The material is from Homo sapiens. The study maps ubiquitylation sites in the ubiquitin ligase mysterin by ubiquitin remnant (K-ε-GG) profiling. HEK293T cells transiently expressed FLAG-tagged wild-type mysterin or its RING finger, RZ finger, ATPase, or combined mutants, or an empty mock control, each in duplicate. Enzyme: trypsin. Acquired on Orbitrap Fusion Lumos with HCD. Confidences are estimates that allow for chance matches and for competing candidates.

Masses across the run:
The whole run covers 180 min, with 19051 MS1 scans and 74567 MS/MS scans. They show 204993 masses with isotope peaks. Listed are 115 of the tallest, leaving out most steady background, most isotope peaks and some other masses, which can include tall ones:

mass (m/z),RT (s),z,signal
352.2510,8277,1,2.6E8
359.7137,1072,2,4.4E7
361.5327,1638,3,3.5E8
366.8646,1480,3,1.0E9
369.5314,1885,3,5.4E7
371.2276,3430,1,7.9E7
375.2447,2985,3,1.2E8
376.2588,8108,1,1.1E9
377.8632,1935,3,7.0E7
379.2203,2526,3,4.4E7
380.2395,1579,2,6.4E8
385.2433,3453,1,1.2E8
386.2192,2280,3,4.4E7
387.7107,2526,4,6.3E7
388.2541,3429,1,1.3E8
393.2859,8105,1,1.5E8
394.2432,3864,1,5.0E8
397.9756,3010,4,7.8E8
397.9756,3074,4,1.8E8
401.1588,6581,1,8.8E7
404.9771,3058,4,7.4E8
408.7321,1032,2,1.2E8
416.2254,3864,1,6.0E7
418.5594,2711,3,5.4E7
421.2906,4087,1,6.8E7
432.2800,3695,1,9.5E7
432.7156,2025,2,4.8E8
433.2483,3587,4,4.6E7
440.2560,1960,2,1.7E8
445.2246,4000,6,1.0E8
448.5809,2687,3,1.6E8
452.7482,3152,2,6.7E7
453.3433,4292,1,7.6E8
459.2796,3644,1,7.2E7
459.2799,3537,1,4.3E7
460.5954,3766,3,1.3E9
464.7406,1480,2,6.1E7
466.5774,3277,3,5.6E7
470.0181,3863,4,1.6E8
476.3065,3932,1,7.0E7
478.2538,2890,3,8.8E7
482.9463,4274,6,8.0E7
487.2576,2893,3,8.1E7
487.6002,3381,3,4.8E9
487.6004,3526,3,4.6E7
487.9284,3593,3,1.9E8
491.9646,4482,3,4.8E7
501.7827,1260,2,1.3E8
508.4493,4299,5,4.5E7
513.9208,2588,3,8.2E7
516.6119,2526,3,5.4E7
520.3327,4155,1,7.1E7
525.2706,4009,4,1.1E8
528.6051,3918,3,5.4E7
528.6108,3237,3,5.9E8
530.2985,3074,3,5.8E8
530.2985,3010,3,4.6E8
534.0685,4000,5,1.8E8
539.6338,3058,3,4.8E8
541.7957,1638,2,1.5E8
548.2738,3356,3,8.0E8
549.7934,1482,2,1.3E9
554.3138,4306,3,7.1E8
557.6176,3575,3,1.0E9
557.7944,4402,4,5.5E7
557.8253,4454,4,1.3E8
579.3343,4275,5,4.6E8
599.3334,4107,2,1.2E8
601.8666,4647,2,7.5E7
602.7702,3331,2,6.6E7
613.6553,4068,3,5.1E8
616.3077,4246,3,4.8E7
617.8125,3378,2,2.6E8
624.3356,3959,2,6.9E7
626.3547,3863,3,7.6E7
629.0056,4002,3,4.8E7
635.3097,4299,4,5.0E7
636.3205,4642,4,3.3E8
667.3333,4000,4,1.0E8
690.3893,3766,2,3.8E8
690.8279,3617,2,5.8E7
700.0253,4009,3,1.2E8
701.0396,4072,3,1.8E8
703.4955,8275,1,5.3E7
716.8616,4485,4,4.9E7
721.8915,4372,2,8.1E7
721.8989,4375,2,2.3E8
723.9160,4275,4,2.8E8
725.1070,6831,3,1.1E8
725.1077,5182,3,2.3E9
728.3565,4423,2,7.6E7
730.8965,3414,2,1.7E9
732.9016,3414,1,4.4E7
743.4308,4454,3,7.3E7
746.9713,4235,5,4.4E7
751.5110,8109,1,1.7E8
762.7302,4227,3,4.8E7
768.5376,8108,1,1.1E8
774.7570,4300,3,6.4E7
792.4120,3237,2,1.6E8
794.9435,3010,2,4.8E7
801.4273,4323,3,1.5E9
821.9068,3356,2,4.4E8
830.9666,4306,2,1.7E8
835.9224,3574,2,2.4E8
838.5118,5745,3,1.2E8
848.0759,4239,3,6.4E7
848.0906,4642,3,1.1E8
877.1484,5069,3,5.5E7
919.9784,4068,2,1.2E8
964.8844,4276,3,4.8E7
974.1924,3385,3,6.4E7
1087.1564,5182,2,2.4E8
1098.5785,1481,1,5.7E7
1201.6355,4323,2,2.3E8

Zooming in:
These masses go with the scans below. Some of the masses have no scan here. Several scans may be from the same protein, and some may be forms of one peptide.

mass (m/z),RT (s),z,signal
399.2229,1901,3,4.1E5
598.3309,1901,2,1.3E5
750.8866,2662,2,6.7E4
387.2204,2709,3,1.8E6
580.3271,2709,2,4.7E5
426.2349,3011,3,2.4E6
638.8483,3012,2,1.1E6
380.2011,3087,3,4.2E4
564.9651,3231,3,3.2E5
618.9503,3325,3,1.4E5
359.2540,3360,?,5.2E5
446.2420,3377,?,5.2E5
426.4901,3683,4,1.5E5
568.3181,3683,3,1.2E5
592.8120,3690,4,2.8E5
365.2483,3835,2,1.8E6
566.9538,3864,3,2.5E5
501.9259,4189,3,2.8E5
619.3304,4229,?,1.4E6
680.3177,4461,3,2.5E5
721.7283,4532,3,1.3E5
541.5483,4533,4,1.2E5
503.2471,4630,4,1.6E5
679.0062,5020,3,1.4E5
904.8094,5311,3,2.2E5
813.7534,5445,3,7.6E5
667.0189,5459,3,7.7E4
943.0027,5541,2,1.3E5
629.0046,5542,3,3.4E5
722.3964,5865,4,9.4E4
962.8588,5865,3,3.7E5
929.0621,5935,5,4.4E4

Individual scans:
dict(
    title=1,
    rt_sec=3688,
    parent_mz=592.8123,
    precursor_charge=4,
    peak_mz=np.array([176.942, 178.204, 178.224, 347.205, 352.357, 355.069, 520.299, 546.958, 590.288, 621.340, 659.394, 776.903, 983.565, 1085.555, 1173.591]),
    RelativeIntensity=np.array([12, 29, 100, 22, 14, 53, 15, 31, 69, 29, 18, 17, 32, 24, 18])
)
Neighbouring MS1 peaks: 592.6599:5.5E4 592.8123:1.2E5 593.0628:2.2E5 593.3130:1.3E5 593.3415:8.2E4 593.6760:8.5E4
Fragment assignments: 347.205 y3 +ATR | 590.288 y5 +NE | 1085.555 y10 | 776.903 b13^2
Candidates: {"YGLK[GG]HLAEEKPDGLINEATR": "very weak", "YGLKHLAEEK[GG]PDGLINEATR": "very weak"}
These differ only in where the modification sits.
Source protein: Zinc-regulated GTPase metalloprotein activator 1B (ZNG1B, Q8IUF1), if the peptide is right

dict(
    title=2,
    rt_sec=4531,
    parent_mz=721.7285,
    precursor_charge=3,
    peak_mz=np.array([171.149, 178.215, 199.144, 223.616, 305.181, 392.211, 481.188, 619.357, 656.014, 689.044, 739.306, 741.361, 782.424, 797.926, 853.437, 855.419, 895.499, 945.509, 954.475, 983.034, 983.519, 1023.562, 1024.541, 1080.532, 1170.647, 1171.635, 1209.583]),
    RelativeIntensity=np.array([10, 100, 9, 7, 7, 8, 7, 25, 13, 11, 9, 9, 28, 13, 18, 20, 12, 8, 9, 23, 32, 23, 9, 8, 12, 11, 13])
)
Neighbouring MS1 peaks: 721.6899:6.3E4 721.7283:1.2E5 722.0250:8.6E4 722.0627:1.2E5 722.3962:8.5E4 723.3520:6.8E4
Fragment assignments: 619.357 y5 | 782.424 y6 +Y | 895.499 y7 +I | 1023.562 y8 +Q | 1170.647 y9 +F | 797.926 y13^2 | 983.034 y15^2 +K[GG]Q | 199.144 b2 +VV | 853.437 y14-NH3^2 | 171.149 a2
Candidates: {"VVK[GG]QLSSHFQIYPFSLR": "strong"}
Source protein: Ethanolaminephosphotransferase 1 (SELENOI, Q9C0D9)
Probably co-isolated: LGEDNINVVEGNEQFISASK [z=3] - 305.181 y3 | 855.419 b8 | 1080.532 y10 | 1209.583 y11

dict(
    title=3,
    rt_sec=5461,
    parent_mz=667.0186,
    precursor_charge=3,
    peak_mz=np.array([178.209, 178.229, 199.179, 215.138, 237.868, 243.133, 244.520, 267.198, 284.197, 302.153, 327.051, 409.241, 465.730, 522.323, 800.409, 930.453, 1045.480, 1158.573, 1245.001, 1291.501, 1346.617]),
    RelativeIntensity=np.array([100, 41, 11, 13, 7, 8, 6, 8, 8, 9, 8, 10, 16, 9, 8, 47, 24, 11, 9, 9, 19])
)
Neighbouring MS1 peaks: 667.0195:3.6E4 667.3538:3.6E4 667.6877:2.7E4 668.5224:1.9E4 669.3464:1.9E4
Fragment assignments: 930.453 y7 | 465.730 y7^2 | 1045.480 y8 +D | 1158.573 y9 +L | 1346.617 y11 +GM | 243.133 b2 +EL | 409.241 b4-H2O | 522.323 b5-H2O | 215.138 a2 | 284.197 internal LLG | 302.153 internal LGM
Candidates: {"ELAILLGMLDPAEK[GG]DEK": "strong"}
Source protein: Peroxiredoxin-6 (PRDX6, P30041)

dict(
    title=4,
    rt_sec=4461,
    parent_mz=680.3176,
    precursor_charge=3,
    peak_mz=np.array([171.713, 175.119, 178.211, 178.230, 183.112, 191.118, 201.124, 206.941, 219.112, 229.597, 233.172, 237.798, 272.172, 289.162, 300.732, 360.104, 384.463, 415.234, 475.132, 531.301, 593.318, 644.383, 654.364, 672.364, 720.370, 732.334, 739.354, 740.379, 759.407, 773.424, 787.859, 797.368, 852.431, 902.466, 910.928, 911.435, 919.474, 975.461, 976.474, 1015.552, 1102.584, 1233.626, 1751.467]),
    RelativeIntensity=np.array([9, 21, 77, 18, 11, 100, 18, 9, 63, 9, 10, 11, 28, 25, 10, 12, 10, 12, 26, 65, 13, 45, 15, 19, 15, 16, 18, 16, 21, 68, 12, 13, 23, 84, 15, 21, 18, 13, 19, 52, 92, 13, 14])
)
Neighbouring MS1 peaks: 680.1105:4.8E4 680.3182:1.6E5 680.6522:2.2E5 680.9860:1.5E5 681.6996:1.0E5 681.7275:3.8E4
Fragment assignments: 175.119 y1 +R | 289.162 y2 +N | 531.301 y3 +K[GG] | 644.383 y4 +I | 773.424 y5 +E | 902.466 y6 +E | 1015.552 y7 +L | 1102.584 y8 +S | 1233.626 y9 +M | 732.334 y11^2 +DD | 910.928 y14^2 +LDE | 219.112 b2 +AF | 787.859 y12-H2O^2 | 975.461 y15-H2O^2 | 191.118 a2 | 183.112 internal SL-H2O | 201.124 internal SL | 360.104 internal DED | 475.132 internal DEDD | 911.435 y14^2+i
Candidates: {"AFLDEDDMSLEEIK[GG]NR": "very strong"}
Source protein: Ankyrin repeat and LEM domain-containing protein 2 (ANKLE2, Q86XL3)

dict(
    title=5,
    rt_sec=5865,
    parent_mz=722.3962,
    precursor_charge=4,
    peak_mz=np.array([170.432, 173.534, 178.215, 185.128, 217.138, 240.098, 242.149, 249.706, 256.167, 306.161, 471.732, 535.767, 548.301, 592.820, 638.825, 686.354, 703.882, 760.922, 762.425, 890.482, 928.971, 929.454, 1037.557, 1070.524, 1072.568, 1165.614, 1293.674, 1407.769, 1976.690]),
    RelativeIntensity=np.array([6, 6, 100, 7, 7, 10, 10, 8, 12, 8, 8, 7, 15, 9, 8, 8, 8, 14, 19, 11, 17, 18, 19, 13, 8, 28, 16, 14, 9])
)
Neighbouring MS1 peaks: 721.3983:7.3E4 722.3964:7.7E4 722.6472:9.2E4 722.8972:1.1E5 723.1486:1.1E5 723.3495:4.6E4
Fragment assignments: 306.161 y2 +MR | 548.301 y3 +K[GG] | 762.425 y5 +TL | 890.482 y6 +Q | 1037.557 y7 +F | 1165.614 y8 +Q | 1293.674 y9 +Q | 703.882 y10^2 +L | 256.167 b3 +AAL | 686.354 b7 | 1070.524 b10 +QQQ | 638.825 y9-NH3^2
Candidates: {"AALSSQQQQQLALLLQQFQTLK[GG]MR": "strong"}
Source protein: GRB10-interacting GYF protein 2 (GIGYF2, Q6Y7W6)

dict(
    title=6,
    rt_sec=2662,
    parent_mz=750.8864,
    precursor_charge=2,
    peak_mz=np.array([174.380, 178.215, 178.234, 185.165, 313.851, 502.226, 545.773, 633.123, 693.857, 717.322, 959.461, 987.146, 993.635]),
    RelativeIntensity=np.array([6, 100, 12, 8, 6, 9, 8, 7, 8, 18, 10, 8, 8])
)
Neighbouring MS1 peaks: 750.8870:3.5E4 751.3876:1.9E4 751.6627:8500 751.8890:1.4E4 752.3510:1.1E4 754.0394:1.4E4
Fragment assignments: 502.226 y4 | 717.322 y6 +TN | 959.461 y7 +K[GG] | 185.165 a2
Candidates: {"VIDTIK[GG]TNPDDR": "strong"}
Source protein: Thymidylate synthase (TYMS, P04818)

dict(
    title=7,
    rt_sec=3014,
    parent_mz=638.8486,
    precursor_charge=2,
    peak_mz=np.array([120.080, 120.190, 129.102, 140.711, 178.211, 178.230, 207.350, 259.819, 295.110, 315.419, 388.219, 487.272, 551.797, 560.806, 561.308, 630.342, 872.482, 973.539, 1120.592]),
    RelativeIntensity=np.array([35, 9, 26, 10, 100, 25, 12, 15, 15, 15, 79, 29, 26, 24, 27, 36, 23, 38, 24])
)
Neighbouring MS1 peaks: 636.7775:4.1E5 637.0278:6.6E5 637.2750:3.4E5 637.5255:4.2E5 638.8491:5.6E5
Fragment assignments: 388.219 y4 | 630.342 y6 +EL | 872.482 y7 +K[GG] | 973.539 y8 +T | 487.272 y8^2 | 1120.592 y9 +F | 560.806 y9^2 | 551.797 y9-H2O^2 | 129.102 a2 | 120.080 imm F | 561.308 y9^2+i
Candidates: {"GVFTK[GG]ELPSGK": "very strong"}
Source protein: Peroxiredoxin-6 (PRDX6, P30041)

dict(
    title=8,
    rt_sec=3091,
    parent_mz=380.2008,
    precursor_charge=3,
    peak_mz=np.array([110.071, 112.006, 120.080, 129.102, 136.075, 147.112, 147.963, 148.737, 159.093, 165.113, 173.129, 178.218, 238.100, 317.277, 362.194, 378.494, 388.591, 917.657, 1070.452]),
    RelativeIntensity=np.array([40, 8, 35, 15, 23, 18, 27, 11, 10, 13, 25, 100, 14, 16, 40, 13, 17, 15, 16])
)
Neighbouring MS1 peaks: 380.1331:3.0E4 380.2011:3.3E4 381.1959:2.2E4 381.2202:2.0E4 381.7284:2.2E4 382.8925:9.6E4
Fragment assignments: no assignments
Candidates: unassigned

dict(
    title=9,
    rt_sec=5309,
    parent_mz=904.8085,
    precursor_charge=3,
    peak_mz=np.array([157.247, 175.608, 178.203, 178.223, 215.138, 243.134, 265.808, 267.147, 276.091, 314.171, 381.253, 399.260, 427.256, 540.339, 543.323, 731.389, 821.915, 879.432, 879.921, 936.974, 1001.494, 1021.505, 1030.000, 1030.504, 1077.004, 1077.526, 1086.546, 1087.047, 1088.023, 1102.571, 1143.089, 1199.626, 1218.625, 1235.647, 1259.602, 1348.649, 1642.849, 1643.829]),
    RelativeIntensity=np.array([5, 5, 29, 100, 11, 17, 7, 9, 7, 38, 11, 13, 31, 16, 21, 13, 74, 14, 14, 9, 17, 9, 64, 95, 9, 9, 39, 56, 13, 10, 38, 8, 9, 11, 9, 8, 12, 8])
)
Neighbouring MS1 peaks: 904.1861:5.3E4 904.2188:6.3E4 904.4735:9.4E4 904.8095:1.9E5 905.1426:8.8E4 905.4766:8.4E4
Fragment assignments: 543.323 y5 | 731.389 y7 +GM | 1102.571 y9 +EK[GG] | 821.915 y14^2 | 879.432 y15^2 +D | 1001.494 y17^2 +ML | 1030.000 y18^2 +G | 1086.546 y19^2 +L | 1143.089 y20^2 +L | 1199.626 y21^2 +I | 243.134 b2 +EL | 314.171 b3 +A | 427.256 b4 +I | 540.339 b5 +L | 215.138 a2 | 399.260 a4 | 1030.504 y18^2+i | 1087.047 y19^2+i
Candidates: {"ELAILLGMLDPAEKDEK[GG]GMPVTAR isolated at M+1": "moderate", "ELAILLGMLDPAEK[GG]DEKGMPVTAR isolated at M+1": "very weak"}
These differ only in where the modification sits.
Source protein: Peroxiredoxin-6 (PRDX6, P30041)

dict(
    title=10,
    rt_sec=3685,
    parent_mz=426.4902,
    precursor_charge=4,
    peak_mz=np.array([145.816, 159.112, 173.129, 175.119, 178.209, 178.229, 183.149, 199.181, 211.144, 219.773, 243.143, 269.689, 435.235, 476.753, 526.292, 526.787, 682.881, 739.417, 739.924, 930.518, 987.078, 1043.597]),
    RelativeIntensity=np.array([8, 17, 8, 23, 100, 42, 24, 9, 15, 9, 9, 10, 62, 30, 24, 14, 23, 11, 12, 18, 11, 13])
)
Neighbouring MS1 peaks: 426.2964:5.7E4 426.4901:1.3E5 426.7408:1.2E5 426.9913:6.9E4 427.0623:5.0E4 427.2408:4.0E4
Fragment assignments: 175.119 y1 +R | 435.235 y3 +PY | 476.753 y7^2 | 526.292 y8^2 +V | 682.881 y10^2 +AK[GG] | 739.417 y11^2 +L | 739.924 y11^2+i
Candidates: {"GAPLAK[GG]VVFRDPYR": "strong"}
Source protein: Large ribosomal subunit protein uL2 (RPL8, P62917)

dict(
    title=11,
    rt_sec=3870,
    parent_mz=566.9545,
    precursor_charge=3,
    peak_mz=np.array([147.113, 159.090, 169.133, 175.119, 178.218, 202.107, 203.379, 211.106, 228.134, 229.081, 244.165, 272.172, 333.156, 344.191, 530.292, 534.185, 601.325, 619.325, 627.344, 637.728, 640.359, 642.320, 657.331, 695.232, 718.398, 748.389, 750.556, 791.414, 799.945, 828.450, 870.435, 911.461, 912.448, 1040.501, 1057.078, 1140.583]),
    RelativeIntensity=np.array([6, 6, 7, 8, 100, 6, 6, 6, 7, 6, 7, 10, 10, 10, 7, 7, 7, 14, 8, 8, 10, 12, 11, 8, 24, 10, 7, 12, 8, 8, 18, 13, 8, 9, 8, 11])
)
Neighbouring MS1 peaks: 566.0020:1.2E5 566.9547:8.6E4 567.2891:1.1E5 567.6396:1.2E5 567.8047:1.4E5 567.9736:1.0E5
Fragment assignments: 147.113 y1 +K | 244.165 y2 +P | 911.461 y6 | 1040.501 y7 +E | 228.134 b2 +VQ | 211.106 b2-NH3 | 642.320 b6-NH3
Candidates: {"VQGFQVEYK[GG]DFPK": "very strong"}
Source protein: Double-stranded RNA-binding protein Staufen homolog 1 (STAU1, O95793)

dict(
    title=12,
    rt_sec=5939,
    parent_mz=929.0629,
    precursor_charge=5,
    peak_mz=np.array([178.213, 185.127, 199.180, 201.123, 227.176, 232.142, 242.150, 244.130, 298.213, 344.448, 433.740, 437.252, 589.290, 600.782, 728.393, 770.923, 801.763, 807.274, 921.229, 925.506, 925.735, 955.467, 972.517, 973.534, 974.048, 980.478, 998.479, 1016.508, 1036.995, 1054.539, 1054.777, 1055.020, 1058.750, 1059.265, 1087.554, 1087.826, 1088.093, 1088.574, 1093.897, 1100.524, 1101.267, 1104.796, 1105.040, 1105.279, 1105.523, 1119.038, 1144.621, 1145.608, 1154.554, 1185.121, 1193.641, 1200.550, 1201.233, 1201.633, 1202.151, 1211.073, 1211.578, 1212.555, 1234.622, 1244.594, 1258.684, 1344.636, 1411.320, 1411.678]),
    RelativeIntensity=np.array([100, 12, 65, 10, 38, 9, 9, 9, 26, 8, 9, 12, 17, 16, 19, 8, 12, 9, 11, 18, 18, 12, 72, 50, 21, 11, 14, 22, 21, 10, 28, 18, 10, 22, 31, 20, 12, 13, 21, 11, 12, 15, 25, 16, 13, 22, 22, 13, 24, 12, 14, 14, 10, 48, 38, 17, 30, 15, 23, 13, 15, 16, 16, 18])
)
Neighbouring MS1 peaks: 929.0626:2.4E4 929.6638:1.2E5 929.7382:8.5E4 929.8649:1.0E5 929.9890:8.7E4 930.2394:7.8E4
Fragment assignments: 728.393 y6 | 972.517 y8 +PF | 770.923 y13^2 | 1036.995 y17^2 | 1211.073 y20^2 +NAY | 227.176 b2 +LI | 298.213 b3 +A | 1054.539 b18^2 | 1100.524 b28^3 | 199.180 a2 | 1211.578 y20^2+i
Candidates: {"LIALSIDSVEDHLAWSK[GG]DINAYNC[Carbamidomethyl]EEPTEKLPFPIIDDR": "weak"}
Source protein: Peroxiredoxin-6 (PRDX6, P30041), if the peptide is right

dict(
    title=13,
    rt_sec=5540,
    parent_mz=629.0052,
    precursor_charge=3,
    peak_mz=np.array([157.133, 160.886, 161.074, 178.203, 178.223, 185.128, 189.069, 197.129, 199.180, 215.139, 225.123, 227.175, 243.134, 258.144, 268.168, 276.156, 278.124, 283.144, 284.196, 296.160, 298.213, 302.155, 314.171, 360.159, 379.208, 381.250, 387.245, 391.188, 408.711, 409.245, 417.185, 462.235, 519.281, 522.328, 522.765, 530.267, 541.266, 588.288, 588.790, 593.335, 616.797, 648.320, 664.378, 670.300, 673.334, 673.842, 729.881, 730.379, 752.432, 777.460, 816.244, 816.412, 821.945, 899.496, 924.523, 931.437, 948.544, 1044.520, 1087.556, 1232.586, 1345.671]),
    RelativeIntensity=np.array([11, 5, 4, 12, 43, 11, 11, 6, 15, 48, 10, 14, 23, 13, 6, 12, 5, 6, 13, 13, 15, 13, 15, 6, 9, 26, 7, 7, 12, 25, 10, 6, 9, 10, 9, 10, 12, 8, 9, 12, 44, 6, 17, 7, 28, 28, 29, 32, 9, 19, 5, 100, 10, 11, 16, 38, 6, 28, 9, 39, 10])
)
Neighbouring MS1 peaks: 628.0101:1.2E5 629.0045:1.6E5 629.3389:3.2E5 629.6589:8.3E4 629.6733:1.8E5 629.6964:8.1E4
Against scan 3, the neutral mass is about 114.04 Da lighter. Recurring here: scan 3's b2. Shifted by that mass, divided by the ion's charge: scan 3's y7 to 816.412, y7^2 to 408.711, y8 to 931.437, y9 to 1044.520, y11 to 1232.586.
Fragment assignments: 276.156 y2 +EK | 391.188 y3 +D | 519.281 y4 +K | 648.320 y5 +E | 816.412 y7 +PA | 408.711 y7^2 | 931.437 y8 +D | 1044.520 y9 +L | 522.765 y9^2 | 588.288 y10^2 +M | 1232.586 y11 +G | 616.797 y11^2 | 1345.671 y12 +L | 673.334 y12^2 | 729.881 y13^2 +L | 821.945 y15^2 +AI | 243.134 b2 +EL | 314.171 b3 +A | 258.144 y2-H2O | 225.123 b2-H2O | 296.160 b3-H2O | 409.245 b4-H2O | 522.328 b5-H2O | 215.139 a2 | 157.133 internal LA-CO | 161.074 internal GM-CO | 185.128 internal LA | 189.069 internal GM | 199.180 internal IL-CO | 227.175 internal IL | 284.196 internal LLG | 298.213 internal LAI | 302.155 internal LGM | 360.159 internal MLD | 417.185 internal GMLD | 541.266 internal PAEKD | 588.790 y10^2+i | 673.842 y12^2+i | 730.379 y13^2+i
Candidates: {"ELAILLGMLDPAEKDEK": "very strong"}
Source protein: Peroxiredoxin-6 (PRDX6, P30041)

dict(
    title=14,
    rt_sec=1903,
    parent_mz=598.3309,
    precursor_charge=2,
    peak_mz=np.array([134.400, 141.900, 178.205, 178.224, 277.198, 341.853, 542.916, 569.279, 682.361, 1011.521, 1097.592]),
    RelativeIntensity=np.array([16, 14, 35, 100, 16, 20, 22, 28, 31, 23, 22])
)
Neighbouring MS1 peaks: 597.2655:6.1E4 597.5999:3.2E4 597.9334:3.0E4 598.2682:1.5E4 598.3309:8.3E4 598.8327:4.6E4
Fragment assignments: 569.279 y4 | 682.361 y5 +L | 1011.521 y7 +SK[GG]
Candidates: {"LASK[GG]LQEHR": "strong"}
Source protein: GRB10-interacting GYF protein 2 (GIGYF2, Q6Y7W6)

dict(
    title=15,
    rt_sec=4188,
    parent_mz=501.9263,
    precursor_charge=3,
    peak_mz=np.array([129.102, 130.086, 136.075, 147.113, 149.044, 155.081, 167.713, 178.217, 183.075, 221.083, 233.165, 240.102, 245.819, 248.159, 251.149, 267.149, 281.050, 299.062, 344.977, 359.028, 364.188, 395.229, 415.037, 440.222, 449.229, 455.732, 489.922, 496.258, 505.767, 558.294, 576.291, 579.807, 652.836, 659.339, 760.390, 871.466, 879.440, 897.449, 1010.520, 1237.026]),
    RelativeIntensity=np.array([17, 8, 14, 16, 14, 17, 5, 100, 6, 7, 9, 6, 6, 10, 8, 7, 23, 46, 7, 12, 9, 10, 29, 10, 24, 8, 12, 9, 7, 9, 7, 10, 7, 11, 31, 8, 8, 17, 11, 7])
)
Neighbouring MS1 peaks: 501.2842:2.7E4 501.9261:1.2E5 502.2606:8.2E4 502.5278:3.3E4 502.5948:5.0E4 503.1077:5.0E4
Fragment assignments: 147.113 y1 +K | 248.159 y2 +T | 395.229 y3 +F | 558.294 y4 +Y | 659.339 y5 +T | 760.390 y6 +T | 897.449 y7 +H | 449.229 y7^2 | 1010.520 y8 +L | 505.767 y8^2 | 652.836 y10^2 +FF | 129.102 y1-H2O | 130.086 y1-NH3 | 879.440 y7-H2O | 440.222 y7-H2O^2 | 183.075 b2-NH3 | 364.188 b6-NH3^2 | 496.258 p-NH3^3 | 136.075 imm Y
Candidates: {"QAFFLHTTYFTK": "very strong"}
Source protein: Metastasis-associated protein MTA3 (MTA3, Q9BTC8)

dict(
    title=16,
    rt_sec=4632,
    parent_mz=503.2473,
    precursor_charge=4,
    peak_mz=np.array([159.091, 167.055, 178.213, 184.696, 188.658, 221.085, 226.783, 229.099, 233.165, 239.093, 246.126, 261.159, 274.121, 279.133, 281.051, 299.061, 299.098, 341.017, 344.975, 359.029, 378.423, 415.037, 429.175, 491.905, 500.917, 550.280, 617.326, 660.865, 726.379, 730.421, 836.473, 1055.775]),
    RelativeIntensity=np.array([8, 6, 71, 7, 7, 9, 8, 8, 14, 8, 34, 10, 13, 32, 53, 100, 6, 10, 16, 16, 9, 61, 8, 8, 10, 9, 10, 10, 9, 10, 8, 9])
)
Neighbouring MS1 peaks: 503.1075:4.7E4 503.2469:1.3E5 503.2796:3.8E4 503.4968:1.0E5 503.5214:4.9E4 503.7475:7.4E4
Fragment assignments: no assignments
Candidates: unidentified

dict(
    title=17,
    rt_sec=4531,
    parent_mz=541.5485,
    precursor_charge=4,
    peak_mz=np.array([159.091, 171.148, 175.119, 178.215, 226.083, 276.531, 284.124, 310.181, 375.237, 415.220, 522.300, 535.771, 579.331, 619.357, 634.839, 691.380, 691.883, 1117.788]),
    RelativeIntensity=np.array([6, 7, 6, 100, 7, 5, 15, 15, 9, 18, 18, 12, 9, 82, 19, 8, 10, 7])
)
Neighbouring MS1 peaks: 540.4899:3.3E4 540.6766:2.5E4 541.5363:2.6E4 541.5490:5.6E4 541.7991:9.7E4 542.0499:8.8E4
Fragment assignments: 175.119 y1 +R | 375.237 y3 +SL | 522.300 y4 +F | 619.357 y5 +P | 310.181 y5^2 | 634.839 b10^2 | 691.380 b11^2 +I | 171.148 a2 | 691.883 b11^2+i
Candidates: {"VVK[GG]QLSSHFQIYPFSLR": "strong"}
Source protein: Ethanolaminephosphotransferase 1 (SELENOI, Q9C0D9)

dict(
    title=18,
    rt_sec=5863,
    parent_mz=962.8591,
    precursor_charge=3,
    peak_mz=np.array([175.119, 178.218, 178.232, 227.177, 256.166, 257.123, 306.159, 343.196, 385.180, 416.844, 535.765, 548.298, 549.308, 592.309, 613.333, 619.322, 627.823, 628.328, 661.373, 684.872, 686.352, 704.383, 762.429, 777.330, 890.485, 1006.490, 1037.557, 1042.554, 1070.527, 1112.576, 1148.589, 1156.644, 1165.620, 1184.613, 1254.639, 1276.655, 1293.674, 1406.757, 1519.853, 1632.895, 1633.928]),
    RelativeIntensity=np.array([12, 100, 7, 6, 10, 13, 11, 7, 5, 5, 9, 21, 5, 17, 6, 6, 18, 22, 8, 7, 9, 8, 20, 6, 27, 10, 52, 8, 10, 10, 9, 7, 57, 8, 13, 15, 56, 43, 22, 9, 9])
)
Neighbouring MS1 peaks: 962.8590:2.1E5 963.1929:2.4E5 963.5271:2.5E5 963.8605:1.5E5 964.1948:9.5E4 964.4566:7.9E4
Same neutral mass as scan 5, at another charge and at about the same time. Recurring here: scan 5's b10, y2, y3, y5, y6, y7, y8 and y9.
Fragment assignments: 175.119 y1 +R | 306.159 y2 +M | 548.298 y3 +K[GG] | 661.373 y4 +L | 762.429 y5 +T | 890.485 y6 +Q | 1037.557 y7 +F | 1165.620 y8 +Q | 1293.674 y9 +Q | 1406.757 y10 +L | 1519.853 y11 +L | 1632.895 y12 +L | 256.166 b3 +AAL | 343.196 b4 +S | 686.352 b7 +SQQ | 1070.527 b10 +QQQ | 1254.639 b12 +LA | 1148.589 y8-NH3 | 1276.655 y9-NH3 | 1156.644 y18-NH3^2 | 227.177 internal LL | 257.123 internal QQ | 385.180 internal QQQ
Candidates: {"AALSSQQQQQLALLLQQFQTLK[GG]MR": "very strong"}
Source protein: GRB10-interacting GYF protein 2 (GIGYF2, Q6Y7W6)

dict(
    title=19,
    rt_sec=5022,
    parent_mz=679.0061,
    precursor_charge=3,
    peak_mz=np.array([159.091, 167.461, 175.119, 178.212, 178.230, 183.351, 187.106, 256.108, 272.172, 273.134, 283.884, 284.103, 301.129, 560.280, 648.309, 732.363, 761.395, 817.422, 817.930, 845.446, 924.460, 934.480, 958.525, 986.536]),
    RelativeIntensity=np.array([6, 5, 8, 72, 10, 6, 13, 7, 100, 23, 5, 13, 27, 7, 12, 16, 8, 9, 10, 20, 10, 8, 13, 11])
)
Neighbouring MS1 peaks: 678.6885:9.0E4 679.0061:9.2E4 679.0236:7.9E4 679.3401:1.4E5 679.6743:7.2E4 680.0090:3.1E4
Fragment assignments: 175.119 y1 +R | 272.172 y2 +P | 648.309 y5 +NFD | 761.395 y6 +L | 924.460 y7 +Y | 817.422 y12^2 | 301.129 b2 +NW | 284.103 b2-NH3 | 273.134 a2 | 159.091 imm W | 817.930 y12^2+i
Candidates: {"NWTPELQK[GG]YLNFDPR": "very strong"}
Source protein: Calpain-7 (CAPN7, Q9Y6W3)

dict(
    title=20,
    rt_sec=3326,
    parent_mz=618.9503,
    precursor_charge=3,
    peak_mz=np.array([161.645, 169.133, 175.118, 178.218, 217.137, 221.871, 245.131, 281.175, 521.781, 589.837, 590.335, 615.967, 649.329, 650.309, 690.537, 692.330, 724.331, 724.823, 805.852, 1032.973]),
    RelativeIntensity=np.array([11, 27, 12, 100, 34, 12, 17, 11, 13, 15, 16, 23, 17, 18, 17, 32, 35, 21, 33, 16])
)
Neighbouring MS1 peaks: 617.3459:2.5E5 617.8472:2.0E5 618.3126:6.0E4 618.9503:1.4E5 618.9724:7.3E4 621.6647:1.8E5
Fragment assignments: 175.118 y1 +R | 724.331 y11^2 | 805.852 y12^2 +Y | 245.131 b2 +LM | 692.330 y11-CH4SO^2 | 217.137 a2
Candidates: {"LMYPDDDEAM[Oxidation]LQK[GG]R": "weak"}
Source protein: Ankyrin repeat and LEM domain-containing protein 2 (ANKLE2, Q86XL3), if the peptide is right

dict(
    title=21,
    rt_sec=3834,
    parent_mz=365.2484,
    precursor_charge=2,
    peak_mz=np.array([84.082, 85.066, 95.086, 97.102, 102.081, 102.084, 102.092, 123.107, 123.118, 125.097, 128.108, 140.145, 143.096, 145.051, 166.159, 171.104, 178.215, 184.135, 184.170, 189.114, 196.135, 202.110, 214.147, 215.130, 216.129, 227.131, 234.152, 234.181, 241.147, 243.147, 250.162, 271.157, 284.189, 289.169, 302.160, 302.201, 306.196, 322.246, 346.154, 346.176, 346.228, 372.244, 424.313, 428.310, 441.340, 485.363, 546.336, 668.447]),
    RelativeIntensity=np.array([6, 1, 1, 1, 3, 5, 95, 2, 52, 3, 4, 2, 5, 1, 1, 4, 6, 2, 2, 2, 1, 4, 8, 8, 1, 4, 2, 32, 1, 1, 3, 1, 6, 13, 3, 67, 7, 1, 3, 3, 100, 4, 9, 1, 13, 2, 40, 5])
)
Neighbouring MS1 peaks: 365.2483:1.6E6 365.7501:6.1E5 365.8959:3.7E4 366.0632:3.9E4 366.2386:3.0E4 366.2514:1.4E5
Fragment assignments: no assignments
Candidates: no confident match

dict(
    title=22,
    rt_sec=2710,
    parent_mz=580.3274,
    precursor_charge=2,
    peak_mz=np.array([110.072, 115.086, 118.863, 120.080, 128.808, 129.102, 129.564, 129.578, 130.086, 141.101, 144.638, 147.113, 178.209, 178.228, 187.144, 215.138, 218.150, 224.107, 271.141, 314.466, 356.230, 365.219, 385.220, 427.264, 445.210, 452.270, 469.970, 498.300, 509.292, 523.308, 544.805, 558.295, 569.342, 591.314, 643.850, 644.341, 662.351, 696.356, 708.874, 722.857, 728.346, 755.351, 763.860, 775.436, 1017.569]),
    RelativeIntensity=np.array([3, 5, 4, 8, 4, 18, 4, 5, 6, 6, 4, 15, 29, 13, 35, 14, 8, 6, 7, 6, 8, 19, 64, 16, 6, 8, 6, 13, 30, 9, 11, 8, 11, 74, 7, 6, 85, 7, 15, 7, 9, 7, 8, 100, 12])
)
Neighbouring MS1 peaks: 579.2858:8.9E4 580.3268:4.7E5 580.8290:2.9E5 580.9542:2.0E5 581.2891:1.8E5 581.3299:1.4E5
Fragment assignments: 147.113 y1 +K | 218.150 y2 +A | 365.219 y3 +F | 591.314 y5 +PE | 662.351 y6 +A | 775.436 y7 +L | 1017.569 y8 +K[GG] | 509.292 y8^2 | 544.805 y9^2 +A | 385.220 b3 +AAK[GG] | 498.300 b4 +L | 569.342 b5 +A | 129.102 y1-H2O | 130.086 y1-NH3 | 644.341 y6-H2O | 115.086 a2 | 356.230 internal K[GG]L | 427.264 internal AK[GG]L | 445.210 internal APEF | 120.080 imm F
Candidates: {"AAK[GG]LAPEFAK": "very strong"}
Source protein: Peroxiredoxin-6 (PRDX6, P30041)

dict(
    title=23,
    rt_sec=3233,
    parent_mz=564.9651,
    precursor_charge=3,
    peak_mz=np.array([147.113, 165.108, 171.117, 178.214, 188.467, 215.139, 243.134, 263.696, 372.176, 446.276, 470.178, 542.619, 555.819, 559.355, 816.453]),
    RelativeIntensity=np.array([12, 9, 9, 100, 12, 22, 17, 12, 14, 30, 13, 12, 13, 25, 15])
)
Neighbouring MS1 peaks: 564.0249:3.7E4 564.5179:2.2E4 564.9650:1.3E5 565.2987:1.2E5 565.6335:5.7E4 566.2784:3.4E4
Fragment assignments: 147.113 y1 +K | 446.276 y3 +GK[GG] | 559.355 y4 +I | 816.453 y6 +QE | 243.134 b2 +LE | 372.176 b3 +E | 215.139 a2
Candidates: {"LEEYLTQQEIGK[GG]K": "very strong"}
Source protein: Ankyrin repeat and LEM domain-containing protein 2 (ANKLE2, Q86XL3)

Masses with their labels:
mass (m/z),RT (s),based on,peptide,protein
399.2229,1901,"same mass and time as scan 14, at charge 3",LASK[GG]LQEHR,GIGYF2
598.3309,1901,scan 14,LASK[GG]LQEHR,GIGYF2
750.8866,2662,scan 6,VIDTIK[GG]TNPDDR,TYMS
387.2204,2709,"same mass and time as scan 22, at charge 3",AAK[GG]LAPEFAK,PRDX6
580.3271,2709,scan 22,AAK[GG]LAPEFAK,PRDX6
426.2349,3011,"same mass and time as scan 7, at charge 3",GVFTK[GG]ELPSGK,PRDX6
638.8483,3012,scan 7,GVFTK[GG]ELPSGK,PRDX6
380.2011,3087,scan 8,unlabelled,-
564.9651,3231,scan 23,LEEYLTQQEIGK[GG]K,ANKLE2
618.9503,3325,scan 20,LMYPDDDEAM[Oxidation]LQK[GG]R (uncertain),"ANKLE2, if the peptide is right"
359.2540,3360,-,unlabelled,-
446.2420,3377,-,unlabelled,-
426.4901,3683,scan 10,GAPLAK[GG]VVFRDPYR,RPL8
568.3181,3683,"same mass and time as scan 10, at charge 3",GAPLAK[GG]VVFRDPYR,RPL8
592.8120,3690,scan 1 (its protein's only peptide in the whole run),YGLK[GG]HLAEEKPDGLINEATR (only a guess),"ZNG1B, if the peptide is right (rests on one peptide)"
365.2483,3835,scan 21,unlabelled,-
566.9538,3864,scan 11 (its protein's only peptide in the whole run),VQGFQVEYK[GG]DFPK,STAU1 (rests on one peptide)
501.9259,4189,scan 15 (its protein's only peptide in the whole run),QAFFLHTTYFTK,MTA3 (rests on one peptide)
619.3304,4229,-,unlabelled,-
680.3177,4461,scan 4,AFLDEDDMSLEEIK[GG]NR,ANKLE2
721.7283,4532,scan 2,VVK[GG]QLSSHFQIYPFSLR,SELENOI
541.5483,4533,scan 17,VVK[GG]QLSSHFQIYPFSLR,SELENOI
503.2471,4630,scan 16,unlabelled,-
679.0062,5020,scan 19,NWTPELQK[GG]YLNFDPR,CAPN7
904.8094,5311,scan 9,ELAILLGMLDPAEKDEK[GG]GMPVTAR isolated at M+1 (site uncertain),PRDX6
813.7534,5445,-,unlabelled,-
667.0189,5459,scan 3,ELAILLGMLDPAEK[GG]DEK,PRDX6
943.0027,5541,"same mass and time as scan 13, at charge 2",ELAILLGMLDPAEKDEK,PRDX6
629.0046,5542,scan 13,ELAILLGMLDPAEKDEK,PRDX6
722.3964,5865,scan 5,AALSSQQQQQLALLLQQFQTLK[GG]MR,GIGYF2
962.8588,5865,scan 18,AALSSQQQQQLALLLQQFQTLK[GG]MR,GIGYF2
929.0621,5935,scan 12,LIALSIDSVEDHLAWSK[GG]DINAYNC[Carbamidomethyl]EEPTEKLPFPIIDDR (uncertain),"PRDX6, if the peptide is right"

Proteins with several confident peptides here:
- Scans 3, 7, 9, 13 and 22: 4 peptides of Peroxiredoxin-6 (PRDX6, P30041). These scans cover residues 54-63, 109-132 and 205-215 of its 224 residues. Scan 12 may belong here too.
- Scans 4 and 23: 2 peptides of Ankyrin repeat and LEM domain-containing protein 2 (ANKLE2, Q86XL3). These scans cover residues 599-611 and 639-654 of its 938 residues. Scan 20 may belong here too.
- Scans 5, 14 and 18: 2 peptides of GRB10-interacting GYF protein 2 (GIGYF2, Q6Y7W6). These scans cover residues 512-520 and 646-669 of its 1299 residues.